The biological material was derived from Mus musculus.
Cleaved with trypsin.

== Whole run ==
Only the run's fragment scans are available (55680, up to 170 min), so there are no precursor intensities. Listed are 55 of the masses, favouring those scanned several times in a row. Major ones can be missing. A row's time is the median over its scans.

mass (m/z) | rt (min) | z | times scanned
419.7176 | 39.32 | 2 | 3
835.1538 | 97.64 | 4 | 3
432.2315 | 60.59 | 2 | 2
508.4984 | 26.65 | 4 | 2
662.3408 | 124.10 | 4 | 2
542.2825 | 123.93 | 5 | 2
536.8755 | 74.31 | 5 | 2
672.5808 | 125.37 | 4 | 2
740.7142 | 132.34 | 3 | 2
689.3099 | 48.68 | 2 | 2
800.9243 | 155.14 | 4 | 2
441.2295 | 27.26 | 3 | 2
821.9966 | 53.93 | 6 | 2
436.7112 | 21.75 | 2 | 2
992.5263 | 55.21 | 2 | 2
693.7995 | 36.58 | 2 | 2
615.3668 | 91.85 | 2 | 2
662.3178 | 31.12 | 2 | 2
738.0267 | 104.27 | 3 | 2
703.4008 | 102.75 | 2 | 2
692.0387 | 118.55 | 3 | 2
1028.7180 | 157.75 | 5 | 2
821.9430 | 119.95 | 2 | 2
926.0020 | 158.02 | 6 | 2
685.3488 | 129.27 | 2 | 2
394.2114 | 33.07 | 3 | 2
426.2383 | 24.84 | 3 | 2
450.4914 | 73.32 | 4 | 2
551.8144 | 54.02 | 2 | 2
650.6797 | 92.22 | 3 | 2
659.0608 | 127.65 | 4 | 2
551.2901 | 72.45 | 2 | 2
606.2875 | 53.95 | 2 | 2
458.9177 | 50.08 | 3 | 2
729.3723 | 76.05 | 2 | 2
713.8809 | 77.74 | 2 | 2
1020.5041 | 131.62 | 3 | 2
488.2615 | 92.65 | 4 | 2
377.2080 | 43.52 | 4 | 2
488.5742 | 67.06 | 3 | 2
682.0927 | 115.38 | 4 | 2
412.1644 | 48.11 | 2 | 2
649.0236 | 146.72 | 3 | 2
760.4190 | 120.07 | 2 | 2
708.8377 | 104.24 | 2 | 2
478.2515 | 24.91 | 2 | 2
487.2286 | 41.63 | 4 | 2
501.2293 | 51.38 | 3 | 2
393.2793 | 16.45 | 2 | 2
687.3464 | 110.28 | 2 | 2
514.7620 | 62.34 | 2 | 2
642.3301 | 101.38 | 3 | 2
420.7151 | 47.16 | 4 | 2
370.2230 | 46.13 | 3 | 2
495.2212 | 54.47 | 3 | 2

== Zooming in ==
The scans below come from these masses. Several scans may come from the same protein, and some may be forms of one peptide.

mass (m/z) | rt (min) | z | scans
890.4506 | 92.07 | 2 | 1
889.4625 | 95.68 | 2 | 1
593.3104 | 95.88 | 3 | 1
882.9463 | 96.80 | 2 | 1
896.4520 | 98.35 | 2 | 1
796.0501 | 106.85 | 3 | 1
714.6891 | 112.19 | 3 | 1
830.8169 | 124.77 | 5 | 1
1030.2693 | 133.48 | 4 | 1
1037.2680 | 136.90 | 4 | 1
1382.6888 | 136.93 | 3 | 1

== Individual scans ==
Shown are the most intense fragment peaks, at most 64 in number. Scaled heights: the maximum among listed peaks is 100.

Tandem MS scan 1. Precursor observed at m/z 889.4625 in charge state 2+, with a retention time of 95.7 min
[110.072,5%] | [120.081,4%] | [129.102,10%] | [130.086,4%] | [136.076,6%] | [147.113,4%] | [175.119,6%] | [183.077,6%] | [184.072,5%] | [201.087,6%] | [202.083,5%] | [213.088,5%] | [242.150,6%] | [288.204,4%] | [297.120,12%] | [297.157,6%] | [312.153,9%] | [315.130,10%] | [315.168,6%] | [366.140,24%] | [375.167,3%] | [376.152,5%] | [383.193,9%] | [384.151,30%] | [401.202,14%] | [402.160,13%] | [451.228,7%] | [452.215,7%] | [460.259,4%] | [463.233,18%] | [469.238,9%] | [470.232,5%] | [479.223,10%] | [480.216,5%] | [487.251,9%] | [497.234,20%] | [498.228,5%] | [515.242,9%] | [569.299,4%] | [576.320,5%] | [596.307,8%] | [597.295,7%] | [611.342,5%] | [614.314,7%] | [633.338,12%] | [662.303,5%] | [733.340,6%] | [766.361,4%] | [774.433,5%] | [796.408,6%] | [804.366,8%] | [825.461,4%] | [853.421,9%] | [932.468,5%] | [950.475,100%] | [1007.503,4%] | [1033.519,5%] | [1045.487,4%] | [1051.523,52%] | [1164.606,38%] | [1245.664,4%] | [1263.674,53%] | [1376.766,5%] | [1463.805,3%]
Best hit: EANSIVITPGYGLC[Propionamide]AAK
Chance of being right: 70%
From: NAD(P) transhydrogenase, mitochondrial (Nnt, Q61941), if the peptide is right
Peak labels: y1-H2O at 129.102 | y1-NH3 at 130.086 | imm. Y at 136.076 | y1 at 147.113 | b2-H2O at 183.077 | internal NS-H2O at 184.072 | b2 at 201.087 | internal NS at 202.083 | b3-H2O at 297.120 | internal NSI-H2O at 297.157 | b3 at 315.130 | internal NSI at 315.168 | internal PGYG at 375.167 | b4-H2O at 384.151 | b4 at 402.160 | y4 at 463.233 | a5 at 487.251 | b5-H2O at 497.234 | b5 at 515.242 | y5 at 576.320 | b6-H2O at 596.307 | b6 at 614.314 | y6 at 633.338 | y7 at 796.408 | y8 at 853.421 | y9 at 950.475 | y10-H2O at 1033.519 | y10 at 1051.523 | y11 at 1164.606 | y12-H2O at 1245.664 | y12 at 1263.674 | y13 at 1376.766 | y14 at 1463.805

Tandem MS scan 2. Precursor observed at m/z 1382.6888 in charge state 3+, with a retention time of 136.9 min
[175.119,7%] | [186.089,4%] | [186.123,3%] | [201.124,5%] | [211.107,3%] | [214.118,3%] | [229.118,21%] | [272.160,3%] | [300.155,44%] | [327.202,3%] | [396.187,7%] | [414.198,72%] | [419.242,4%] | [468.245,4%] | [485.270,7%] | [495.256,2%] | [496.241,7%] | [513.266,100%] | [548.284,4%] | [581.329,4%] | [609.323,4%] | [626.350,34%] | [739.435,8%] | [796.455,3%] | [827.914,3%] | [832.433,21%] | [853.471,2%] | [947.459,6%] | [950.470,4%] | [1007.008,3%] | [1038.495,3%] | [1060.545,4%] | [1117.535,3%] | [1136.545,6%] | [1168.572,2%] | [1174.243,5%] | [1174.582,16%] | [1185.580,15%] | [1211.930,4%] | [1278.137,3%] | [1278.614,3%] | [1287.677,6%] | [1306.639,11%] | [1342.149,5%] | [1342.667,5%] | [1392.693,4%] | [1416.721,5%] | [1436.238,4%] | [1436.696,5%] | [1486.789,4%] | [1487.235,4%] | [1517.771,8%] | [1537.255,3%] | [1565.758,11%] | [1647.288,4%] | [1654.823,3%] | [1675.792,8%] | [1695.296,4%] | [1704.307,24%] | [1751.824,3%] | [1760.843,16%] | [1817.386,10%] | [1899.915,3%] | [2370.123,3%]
Best hit: [Formyl]-SLANVILGGYGTTSTAGGKPMEISGTHTEINLDNAVEMIR
Chance of being right: 65%
Runners-up: S[Formyl]LANVILGGYGTTSTAGGKPMEISGTHTEINLDNAVEMIR, probability 20%
The doubt is over which residue is modified.
From: NAD(P) transhydrogenase, mitochondrial (Nnt, Q61941)
Peak labels, assuming the first: y1 at 175.119 | internal AN at 186.089 | internal GK at 186.123 | a2 at 201.124 | b2-H2O at 211.107 | internal NV at 214.118 | b2 at 229.118 | a3 at 272.160 | b3 at 300.155 | internal NVI at 327.202 | b4-H2O at 396.187 | b4 at 414.198 | y3 at 419.242 | a5 at 485.270 | b5-H2O at 495.256 | b5-NH3 at 496.241 | b5 at 513.266 | y4 at 548.284 | b6-NH3 at 609.323 | b6 at 626.350 | b7 at 739.435 | b8 at 796.455 | y14(2+) at 827.914 | y7 at 832.433 | b9 at 853.471 | y8 at 947.459 | y17(2+) at 950.470 | y18(2+) at 1007.008 | y9 at 1060.545 | y10 at 1174.582 | y21(2+) at 1185.580 | y23(2+) at 1278.137 | y11 at 1287.677 | y24(2+) at 1306.639 | y25(2+) at 1342.149 | y26(2+) at 1392.693 | y12 at 1416.721 | y13 at 1517.771 | y29(2+) at 1537.255 | y30(2+) at 1565.758 | y31(2+) at 1647.288 | y14 at 1654.823 | y32(2+) at 1675.792 | y33-H2O(2+) at 1695.296 | y33(2+) at 1704.307 | y34-H2O(2+) at 1751.824 | y34(2+) at 1760.843 | y35(2+) at 1817.386 | y17 at 1899.915 | y21 at 2370.123

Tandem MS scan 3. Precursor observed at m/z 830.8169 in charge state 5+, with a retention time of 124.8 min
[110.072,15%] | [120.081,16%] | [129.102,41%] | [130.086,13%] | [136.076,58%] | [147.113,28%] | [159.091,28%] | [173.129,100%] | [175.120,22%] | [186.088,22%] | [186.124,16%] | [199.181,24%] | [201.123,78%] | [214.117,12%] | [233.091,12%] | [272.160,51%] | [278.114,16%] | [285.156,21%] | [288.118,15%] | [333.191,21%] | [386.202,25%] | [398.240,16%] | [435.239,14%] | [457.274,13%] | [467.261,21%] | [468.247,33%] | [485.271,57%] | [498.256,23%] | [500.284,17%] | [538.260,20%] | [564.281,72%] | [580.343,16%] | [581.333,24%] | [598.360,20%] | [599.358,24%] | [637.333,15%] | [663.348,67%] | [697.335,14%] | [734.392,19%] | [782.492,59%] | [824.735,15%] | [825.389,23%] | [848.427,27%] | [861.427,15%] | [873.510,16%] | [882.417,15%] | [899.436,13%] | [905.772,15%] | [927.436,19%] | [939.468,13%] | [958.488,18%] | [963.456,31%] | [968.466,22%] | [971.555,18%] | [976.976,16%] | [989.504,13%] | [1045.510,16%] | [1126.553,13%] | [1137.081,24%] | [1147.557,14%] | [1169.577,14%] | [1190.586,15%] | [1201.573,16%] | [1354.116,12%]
Best hit: SLANVILGGYGTTSTAGGKPM[Oxidation]EISGTHTEINLDNAVEM[Oxidation]IR
Chance of being right: 90%
From: NAD(P) transhydrogenase, mitochondrial (Nnt, Q61941)
Peak labels: imm. H at 110.072 | imm. Y at 136.076 | a2 at 173.129 | y1 at 175.120 | internal AN at 186.088 | internal GK at 186.124 | b2 at 201.123 | internal NV at 214.117 | b3 at 272.160 | internal GGY at 278.114 | internal ANV at 285.156 | b4 at 386.202 | internal LANV at 398.240 | y3 at 435.239 | a5 at 457.274 | b5-H2O at 467.261 | b5-NH3 at 468.247 | b5 at 485.271 | y4-CH4SO at 500.284 | y4 at 564.281 | b6-H2O at 580.343 | b6-NH3 at 581.333 | b6 at 598.360 | y5 at 663.348 | y6 at 734.392 | y7 at 848.427 | y25(3+) at 905.772 | y8 at 963.456 | y27(3+) at 968.466 | y21-CH4SO(2+) at 1169.577 | y10 at 1190.586 | y21(2+) at 1201.573

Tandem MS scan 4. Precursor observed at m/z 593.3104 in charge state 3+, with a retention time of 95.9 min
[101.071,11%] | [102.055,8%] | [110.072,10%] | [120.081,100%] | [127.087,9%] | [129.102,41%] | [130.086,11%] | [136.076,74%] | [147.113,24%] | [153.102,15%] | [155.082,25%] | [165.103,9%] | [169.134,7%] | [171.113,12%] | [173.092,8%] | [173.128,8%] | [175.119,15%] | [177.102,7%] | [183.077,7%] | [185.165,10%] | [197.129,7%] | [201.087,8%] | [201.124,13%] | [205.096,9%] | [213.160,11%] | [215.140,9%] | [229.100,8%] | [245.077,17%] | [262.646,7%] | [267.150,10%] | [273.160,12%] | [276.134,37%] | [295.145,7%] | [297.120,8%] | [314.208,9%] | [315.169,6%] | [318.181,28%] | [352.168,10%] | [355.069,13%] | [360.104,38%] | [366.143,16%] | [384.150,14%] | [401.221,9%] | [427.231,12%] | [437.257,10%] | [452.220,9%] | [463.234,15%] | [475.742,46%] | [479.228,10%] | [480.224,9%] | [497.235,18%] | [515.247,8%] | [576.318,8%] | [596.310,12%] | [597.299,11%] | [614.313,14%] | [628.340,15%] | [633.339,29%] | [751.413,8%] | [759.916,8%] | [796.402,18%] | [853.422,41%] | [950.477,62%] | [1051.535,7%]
Best hit: EANSIVITPGYGLC[Propionamide]AAK
Chance of being right: 75%
From: NAD(P) transhydrogenase, mitochondrial (Nnt, Q61941), if the peptide is right
Peak labels: a1 at 102.055 | internal PG-CO at 127.087 | y1-H2O at 129.102 | y1-NH3 at 130.086 | imm. Y at 136.076 | y1 at 147.113 | internal PG at 155.082 | internal GL at 171.113 | a2 at 173.092 | b2-H2O at 183.077 | internal IV-CO at 185.165 | internal IT-H2O at 197.129 | b2 at 201.087 | y2-NH3 at 201.124 | internal IV at 213.160 | internal IT at 215.140 | b3-H2O at 297.120 | internal VIT at 314.208 | internal NSI at 315.169 | b4-H2O at 384.150 | y4 at 463.234 | y9(2+) at 475.742 | b5-H2O at 497.235 | b5 at 515.247 | y5 at 576.318 | b6-H2O at 596.310 | b6 at 614.313 | y6 at 633.339 | y7 at 796.402 | y8 at 853.422 | y9 at 950.477

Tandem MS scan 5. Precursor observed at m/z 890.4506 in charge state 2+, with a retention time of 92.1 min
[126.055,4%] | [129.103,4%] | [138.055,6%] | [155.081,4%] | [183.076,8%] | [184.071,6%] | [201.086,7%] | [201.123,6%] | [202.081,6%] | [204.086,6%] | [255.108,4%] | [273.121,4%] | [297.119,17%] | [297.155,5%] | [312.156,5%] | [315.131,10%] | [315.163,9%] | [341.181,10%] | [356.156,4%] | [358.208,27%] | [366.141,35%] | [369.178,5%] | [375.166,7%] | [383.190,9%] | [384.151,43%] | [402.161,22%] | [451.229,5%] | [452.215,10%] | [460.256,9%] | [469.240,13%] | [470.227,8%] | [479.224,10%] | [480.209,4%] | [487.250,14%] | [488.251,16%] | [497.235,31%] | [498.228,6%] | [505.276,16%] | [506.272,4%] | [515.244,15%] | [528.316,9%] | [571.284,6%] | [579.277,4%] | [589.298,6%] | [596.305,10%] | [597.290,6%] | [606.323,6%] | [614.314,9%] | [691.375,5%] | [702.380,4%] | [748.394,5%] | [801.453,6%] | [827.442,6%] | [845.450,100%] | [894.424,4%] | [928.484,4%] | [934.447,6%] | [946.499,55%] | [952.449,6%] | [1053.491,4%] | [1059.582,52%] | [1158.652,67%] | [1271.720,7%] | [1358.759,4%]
Best hit: unknown

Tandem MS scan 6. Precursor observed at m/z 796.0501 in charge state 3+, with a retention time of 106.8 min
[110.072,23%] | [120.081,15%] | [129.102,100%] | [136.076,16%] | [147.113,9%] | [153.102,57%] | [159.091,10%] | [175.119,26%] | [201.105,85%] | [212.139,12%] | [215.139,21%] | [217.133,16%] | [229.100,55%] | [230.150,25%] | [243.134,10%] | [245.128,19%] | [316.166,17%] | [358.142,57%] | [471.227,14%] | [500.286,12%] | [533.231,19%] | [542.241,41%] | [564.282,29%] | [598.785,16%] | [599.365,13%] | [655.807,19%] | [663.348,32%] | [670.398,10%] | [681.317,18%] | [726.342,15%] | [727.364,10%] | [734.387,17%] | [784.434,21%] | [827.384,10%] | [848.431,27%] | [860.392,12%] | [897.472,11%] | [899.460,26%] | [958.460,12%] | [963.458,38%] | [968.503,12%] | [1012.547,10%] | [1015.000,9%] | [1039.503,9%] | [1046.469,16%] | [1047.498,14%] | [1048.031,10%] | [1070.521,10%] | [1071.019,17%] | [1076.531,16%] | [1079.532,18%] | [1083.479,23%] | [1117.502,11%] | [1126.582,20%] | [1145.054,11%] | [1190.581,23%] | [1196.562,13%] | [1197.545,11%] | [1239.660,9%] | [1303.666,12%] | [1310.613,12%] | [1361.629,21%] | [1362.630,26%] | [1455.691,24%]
Relative to scan 3, the neutral mass is about 1763.92 Da lighter. Recurring here: that scan's y1, y4, y5, y6, y7, y8 and y10.
Best hit: PMEISGTHTEINLDNAVEM[Oxidation]IR
Chance of being right: 99%
From: NAD(P) transhydrogenase, mitochondrial (Nnt, Q61941)
Peak labels: imm. H at 110.072 | y1 at 175.119 | a2 at 201.105 | internal EI-CO at 215.139 | b2 at 229.100 | internal EI at 243.134 | b3 at 358.142 | b4 at 471.227 | y4-CH4SO at 500.286 | b10-H2O(2+) at 533.231 | b10(2+) at 542.241 | y4 at 564.282 | b11(2+) at 598.785 | b12(2+) at 655.807 | y5 at 663.348 | y6 at 734.387 | y7-CH4SO at 784.434 | y7 at 848.431 | y8-CH4SO at 899.460 | y17(2+) at 958.460 | y8 at 963.458 | y9-CH4SO at 1012.547 | y18(2+) at 1015.000 | y19-H2O(2+) at 1070.521 | y19-NH3(2+) at 1071.019 | y9 at 1076.531 | y19(2+) at 1079.532 | b10 at 1083.479 | y10-CH4SO at 1126.582 | y20(2+) at 1145.054 | y10 at 1190.581 | b11 at 1196.562 | y11 at 1303.666 | b12 at 1310.613

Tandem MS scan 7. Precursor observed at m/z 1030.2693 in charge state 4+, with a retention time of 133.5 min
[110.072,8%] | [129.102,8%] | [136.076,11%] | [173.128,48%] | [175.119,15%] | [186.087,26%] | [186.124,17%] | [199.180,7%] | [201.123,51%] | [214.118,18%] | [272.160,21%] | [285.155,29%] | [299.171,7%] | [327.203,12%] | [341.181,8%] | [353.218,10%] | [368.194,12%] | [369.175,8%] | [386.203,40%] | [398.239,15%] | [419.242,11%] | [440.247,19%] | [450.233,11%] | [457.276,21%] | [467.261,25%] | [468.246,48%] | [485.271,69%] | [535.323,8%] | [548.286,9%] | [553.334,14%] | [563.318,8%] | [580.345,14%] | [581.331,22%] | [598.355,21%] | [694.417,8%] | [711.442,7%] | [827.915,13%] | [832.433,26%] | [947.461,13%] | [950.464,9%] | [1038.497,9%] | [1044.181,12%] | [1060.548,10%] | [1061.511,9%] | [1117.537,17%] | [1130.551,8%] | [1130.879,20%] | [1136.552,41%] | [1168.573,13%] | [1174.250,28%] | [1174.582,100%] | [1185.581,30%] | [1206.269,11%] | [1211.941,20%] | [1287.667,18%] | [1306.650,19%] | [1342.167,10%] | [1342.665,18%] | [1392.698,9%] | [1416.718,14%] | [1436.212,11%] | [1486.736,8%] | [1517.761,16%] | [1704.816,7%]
Compared with scan 3, this peptide measures about 32.00 Da lighter. Recurring here: scan 3's b2, b3, b4, b5, b6 and y1. Shifted by that mass, divided by the ion's charge: that scan's y21(2+) to 1185.581.
Best hit: SLANVILGGYGTTSTAGGKPMEISGTHTEINLDNAVEMIR
Chance of being right: 99%
From: NAD(P) transhydrogenase, mitochondrial (Nnt, Q61941)
Peak labels: imm. H at 110.072 | imm. Y at 136.076 | a2 at 173.128 | y1 at 175.119 | internal AN at 186.087 | internal GK at 186.124 | b2 at 201.123 | internal NV at 214.118 | b3 at 272.160 | internal ANV at 285.155 | internal LAN at 299.171 | internal NVI at 327.203 | b4-H2O at 368.194 | b4-NH3 at 369.175 | b4 at 386.203 | internal LANV at 398.239 | y3 at 419.242 | a5 at 457.276 | b5-H2O at 467.261 | b5-NH3 at 468.246 | b5 at 485.271 | y4 at 548.286 | b6-H2O at 580.345 | b6-NH3 at 581.331 | b6 at 598.355 | b7-NH3 at 694.417 | b7 at 711.442 | y14(2+) at 827.915 | y7 at 832.433 | y8 at 947.461 | y17(2+) at 950.464 | y30(3+) at 1044.181 | y9 at 1060.548 | y32(3+) at 1117.537 | y33(3+) at 1136.552 | y34(3+) at 1174.250 | y10 at 1174.582 | y21(2+) at 1185.581 | y35(3+) at 1211.941 | y11 at 1287.667 | y24(2+) at 1306.650 | y25(2+) at 1342.167 | b28-H2O(2+) at 1342.665 | y26(2+) at 1392.698 | y12 at 1416.718 | y27(2+) at 1436.212 | y28(2+) at 1486.736 | y13 at 1517.761

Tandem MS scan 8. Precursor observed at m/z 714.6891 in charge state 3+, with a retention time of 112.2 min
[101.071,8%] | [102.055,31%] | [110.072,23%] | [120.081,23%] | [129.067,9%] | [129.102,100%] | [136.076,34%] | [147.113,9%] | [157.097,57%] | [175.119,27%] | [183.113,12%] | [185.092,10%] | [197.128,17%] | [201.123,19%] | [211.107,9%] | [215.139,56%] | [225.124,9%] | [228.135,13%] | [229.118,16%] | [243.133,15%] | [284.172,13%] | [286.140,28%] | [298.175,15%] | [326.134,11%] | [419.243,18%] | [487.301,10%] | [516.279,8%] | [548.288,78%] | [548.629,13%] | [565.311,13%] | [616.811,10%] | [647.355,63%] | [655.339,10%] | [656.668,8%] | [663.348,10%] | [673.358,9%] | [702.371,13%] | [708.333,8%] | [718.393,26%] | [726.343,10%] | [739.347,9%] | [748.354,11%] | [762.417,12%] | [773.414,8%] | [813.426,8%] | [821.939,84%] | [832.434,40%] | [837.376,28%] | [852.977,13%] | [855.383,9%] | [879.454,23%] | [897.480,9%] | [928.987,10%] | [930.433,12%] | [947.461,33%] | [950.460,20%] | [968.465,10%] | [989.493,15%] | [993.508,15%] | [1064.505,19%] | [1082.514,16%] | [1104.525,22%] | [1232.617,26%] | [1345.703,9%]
Against scan 7, the neutral mass is about 1976.00 Da lighter. Recurring here: scan 7's y1, y3, y4, y7, y8 and y17(2+).
Best hit: EISGTHTEINLDNAVEMIR
Chance of being right: 99%
From: NAD(P) transhydrogenase, mitochondrial (Nnt, Q61941)
Peak labels: a1 at 102.055 | imm. H at 110.072 | y1 at 175.119 | internal IS-H2O at 183.113 | internal IS at 201.123 | a2 at 215.139 | b2-H2O at 225.124 | internal IN at 228.135 | internal LD at 229.118 | b2 at 243.133 | y3 at 419.243 | y4 at 548.288 | y5 at 647.355 | b7-H2O at 708.333 | y6 at 718.393 | b7 at 726.343 | b14-H2O(2+) at 739.347 | b14(2+) at 748.354 | y7 at 832.434 | b8-H2O at 837.376 | b8 at 855.383 | y8-NH3 at 930.433 | y8 at 947.461 | y17(2+) at 950.460 | b9 at 968.465 | b10-H2O at 1064.505 | b10 at 1082.514

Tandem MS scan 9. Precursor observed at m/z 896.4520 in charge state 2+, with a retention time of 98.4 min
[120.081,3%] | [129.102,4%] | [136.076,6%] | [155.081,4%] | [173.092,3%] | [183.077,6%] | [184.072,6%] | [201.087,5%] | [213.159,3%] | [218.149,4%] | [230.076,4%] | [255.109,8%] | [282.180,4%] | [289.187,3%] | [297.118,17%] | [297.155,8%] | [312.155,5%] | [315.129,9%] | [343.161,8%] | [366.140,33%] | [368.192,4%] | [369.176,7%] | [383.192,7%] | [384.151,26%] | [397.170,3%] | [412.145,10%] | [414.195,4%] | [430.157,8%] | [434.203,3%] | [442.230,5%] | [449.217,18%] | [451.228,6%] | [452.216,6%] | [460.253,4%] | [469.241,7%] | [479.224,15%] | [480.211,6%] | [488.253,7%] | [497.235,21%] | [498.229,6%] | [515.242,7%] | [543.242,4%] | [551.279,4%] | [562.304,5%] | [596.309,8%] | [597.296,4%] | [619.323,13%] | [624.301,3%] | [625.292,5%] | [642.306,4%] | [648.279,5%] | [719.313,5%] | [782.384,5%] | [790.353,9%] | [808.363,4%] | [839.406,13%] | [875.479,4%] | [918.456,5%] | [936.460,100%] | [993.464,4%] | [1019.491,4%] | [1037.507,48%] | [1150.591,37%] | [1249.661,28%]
Best hit: EANS[Formyl]IVITPGYGLC[Carbamidomethyl]AAK
Chance of being right: 90%
From: NAD(P) transhydrogenase, mitochondrial (Nnt, Q61941)
Peak labels: y1-H2O at 129.102 | imm. Y at 136.076 | internal PG at 155.081 | a2 at 173.092 | b2-H2O at 183.077 | b2 at 201.087 | internal IV at 213.159 | y2 at 218.149 | internal NS[Formyl] at 230.076 | y3 at 289.187 | b3-H2O at 297.118 | b3 at 315.129 | internal NS[Formyl]I at 343.161 | b4-H2O at 412.145 | internal ANS[Formyl]I at 414.195 | b4 at 430.157 | internal NS[Formyl]IV at 442.230 | y4 at 449.217 | internal PGYGL at 488.253 | a5 at 515.242 | b5 at 543.242 | y5 at 562.304 | y6 at 619.323 | b6-H2O at 624.301 | b6 at 642.306 | internal PGYGLC[Carbamidomethyl] at 648.279 | y7 at 782.384 | y8 at 839.406 | y9 at 936.460 | y10-H2O at 1019.491 | y10 at 1037.507 | y11 at 1150.591 | y12 at 1249.661

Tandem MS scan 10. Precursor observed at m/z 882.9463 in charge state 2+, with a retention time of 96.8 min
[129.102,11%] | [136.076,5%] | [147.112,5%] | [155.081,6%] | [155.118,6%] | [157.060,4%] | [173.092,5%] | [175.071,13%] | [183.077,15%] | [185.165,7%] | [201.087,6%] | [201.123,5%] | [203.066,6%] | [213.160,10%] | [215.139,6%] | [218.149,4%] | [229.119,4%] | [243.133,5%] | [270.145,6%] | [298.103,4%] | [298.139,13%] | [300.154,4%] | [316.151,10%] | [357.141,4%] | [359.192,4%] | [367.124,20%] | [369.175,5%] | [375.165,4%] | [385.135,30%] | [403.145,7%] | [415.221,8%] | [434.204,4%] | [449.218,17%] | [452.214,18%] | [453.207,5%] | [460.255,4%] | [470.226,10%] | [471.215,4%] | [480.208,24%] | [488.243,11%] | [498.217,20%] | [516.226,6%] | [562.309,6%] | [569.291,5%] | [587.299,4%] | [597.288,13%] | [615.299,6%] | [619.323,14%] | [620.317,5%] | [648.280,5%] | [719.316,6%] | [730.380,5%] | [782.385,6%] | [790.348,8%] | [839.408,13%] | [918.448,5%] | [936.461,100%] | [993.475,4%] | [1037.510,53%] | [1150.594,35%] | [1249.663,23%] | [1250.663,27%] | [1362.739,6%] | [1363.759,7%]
Relative to scan 9, the neutral mass is about 27.01 Da lighter. The peaks in common include scan 9's y4, y6, y7, y8, y9, y10, y11 and y12. Moved by the same mass: that scan's b4 to 403.145, b5 to 516.226, b6 to 615.299.
Best hit: EAN[Deamidated]SIVITPGYGLC[Carbamidomethyl]AAK
Chance of being right: 99%
From: NAD(P) transhydrogenase, mitochondrial (Nnt, Q61941)
Peak labels: y1-H2O at 129.102 | imm. Y at 136.076 | y1 at 147.112 | internal PG at 155.081 | a2 at 173.092 | internal N[Deamidated]S-CO at 175.071 | b2-H2O at 183.077 | internal IV-CO at 185.165 | b2 at 201.087 | y2-NH3 at 201.123 | internal N[Deamidated]S at 203.066 | internal IV at 213.160 | internal IT at 215.139 | y2 at 218.149 | b3-H2O at 298.103 | internal N[Deamidated]SI-H2O at 298.139 | internal N[Deamidated]SI at 316.151 | internal PGYG at 375.165 | b4-H2O at 385.135 | b4 at 403.145 | internal N[Deamidated]SIV at 415.221 | y4 at 449.218 | b5-H2O at 498.217 | b5 at 516.226 | a6 at 587.299 | b6-H2O at 597.288 | b6 at 615.299 | y6 at 619.323 | internal PGYGLC[Carbamidomethyl] at 648.280 | y7 at 782.385 | y8 at 839.408 | y9 at 936.461 | y10 at 1037.510 | y11 at 1150.594 | y12 at 1249.663 | y12 isotope at 1250.663 | y13 at 1362.739

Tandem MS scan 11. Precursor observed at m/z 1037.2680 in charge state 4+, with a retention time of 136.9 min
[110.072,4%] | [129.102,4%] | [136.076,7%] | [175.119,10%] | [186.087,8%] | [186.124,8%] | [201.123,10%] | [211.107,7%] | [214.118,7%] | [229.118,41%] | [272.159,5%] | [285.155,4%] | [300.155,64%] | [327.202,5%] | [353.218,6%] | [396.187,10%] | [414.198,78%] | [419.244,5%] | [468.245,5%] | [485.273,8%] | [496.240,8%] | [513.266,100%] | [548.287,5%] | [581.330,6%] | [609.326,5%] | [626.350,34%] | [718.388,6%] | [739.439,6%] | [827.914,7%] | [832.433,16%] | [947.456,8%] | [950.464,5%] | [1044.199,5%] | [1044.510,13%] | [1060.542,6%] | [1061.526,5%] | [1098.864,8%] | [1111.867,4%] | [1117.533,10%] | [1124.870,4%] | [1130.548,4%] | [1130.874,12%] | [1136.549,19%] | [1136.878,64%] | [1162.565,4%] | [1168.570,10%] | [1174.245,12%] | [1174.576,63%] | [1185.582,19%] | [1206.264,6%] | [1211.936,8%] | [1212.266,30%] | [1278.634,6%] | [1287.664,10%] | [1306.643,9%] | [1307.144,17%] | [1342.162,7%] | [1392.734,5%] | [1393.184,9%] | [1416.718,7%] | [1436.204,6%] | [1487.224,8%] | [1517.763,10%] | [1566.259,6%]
Compared with scan 7, this peptide measures about 27.99 Da heavier. Shared peaks include that scan's y21(2+), y24(2+), y25(2+), y27(2+), y32(3+), y33(3+), y34(3+) and y35(3+). Shifted by that mass: that scan's b2 to 229.118, b3 to 300.155, b4 to 414.198, b5 to 513.266, b6 to 626.350.
Best hit: [Formyl]-SLANVILGGYGTTSTAGGKPMEISGTHTEINLDNAVEMIR
Chance of being right: 75%
Runners-up: S[Formyl]LANVILGGYGTTSTAGGKPMEISGTHTEINLDNAVEMIR, probability 15%
The doubt is over which residue is modified.
From: NAD(P) transhydrogenase, mitochondrial (Nnt, Q61941)
Peak labels, assuming the first: imm. H at 110.072 | imm. Y at 136.076 | y1 at 175.119 | internal AN at 186.087 | internal GK at 186.124 | a2 at 201.123 | b2-H2O at 211.107 | internal NV at 214.118 | b2 at 229.118 | a3 at 272.159 | internal ANV at 285.155 | b3 at 300.155 | internal NVI at 327.202 | b4-H2O at 396.187 | b4 at 414.198 | y3 at 419.244 | a5 at 485.273 | b5-NH3 at 496.240 | b5 at 513.266 | y4 at 548.287 | b6-NH3 at 609.326 | b6 at 626.350 | y6 at 718.388 | b7 at 739.439 | y14(2+) at 827.914 | y7 at 832.433 | y8 at 947.456 | y17(2+) at 950.464 | y9 at 1060.542 | y32(3+) at 1117.533 | y33(3+) at 1136.549 | y33(3+) isotope at 1136.878 | y34(3+) at 1174.245 | y10 at 1174.576 | y21(2+) at 1185.582 | y35(3+) at 1211.936 | y35(3+) isotope at 1212.266 | y11 at 1287.664 | y24(2+) at 1306.643 | y24(2+) isotope at 1307.144 | y25(2+) at 1342.162 | y12 at 1416.718 | y27(2+) at 1436.204 | y13 at 1517.763

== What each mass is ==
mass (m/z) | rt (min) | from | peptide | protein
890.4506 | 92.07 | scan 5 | unassigned | -
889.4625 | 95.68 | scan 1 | EANSIVITPGYGLC[Propionamide]AAK (uncertain) | Nnt, if the peptide is right
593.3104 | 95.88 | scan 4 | EANSIVITPGYGLC[Propionamide]AAK (uncertain) | Nnt, if the peptide is right
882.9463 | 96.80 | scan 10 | EAN[Deamidated]SIVITPGYGLC[Carbamidomethyl]AAK | Nnt
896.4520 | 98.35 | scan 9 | EANS[Formyl]IVITPGYGLC[Carbamidomethyl]AAK | Nnt
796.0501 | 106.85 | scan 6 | PMEISGTHTEINLDNAVEM[Oxidation]IR | Nnt
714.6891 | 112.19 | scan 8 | EISGTHTEINLDNAVEMIR | Nnt
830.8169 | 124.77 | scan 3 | SLANVILGGYGTTSTAGGKPM[Oxidation]EISGTHTEINLDNAVEM[Oxidation]IR | Nnt
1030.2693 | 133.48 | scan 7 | SLANVILGGYGTTSTAGGKPMEISGTHTEINLDNAVEMIR | Nnt
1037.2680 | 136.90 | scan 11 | [Formyl]-SLANVILGGYGTTSTAGGKPMEISGTHTEINLDNAVEMIR (site uncertain) | Nnt
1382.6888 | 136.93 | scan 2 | [Formyl]-SLANVILGGYGTTSTAGGKPMEISGTHTEINLDNAVEMIR (site uncertain) | Nnt

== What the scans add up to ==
- Scans 2, 3, 6, 7, 8, 9, 10 and 11: 4 peptides of NAD(P) transhydrogenase, mitochondrial (Nnt, Q61941). These scans cover residues 883-939 of its 1086 residues. Scans 1 and 4 may belong here too.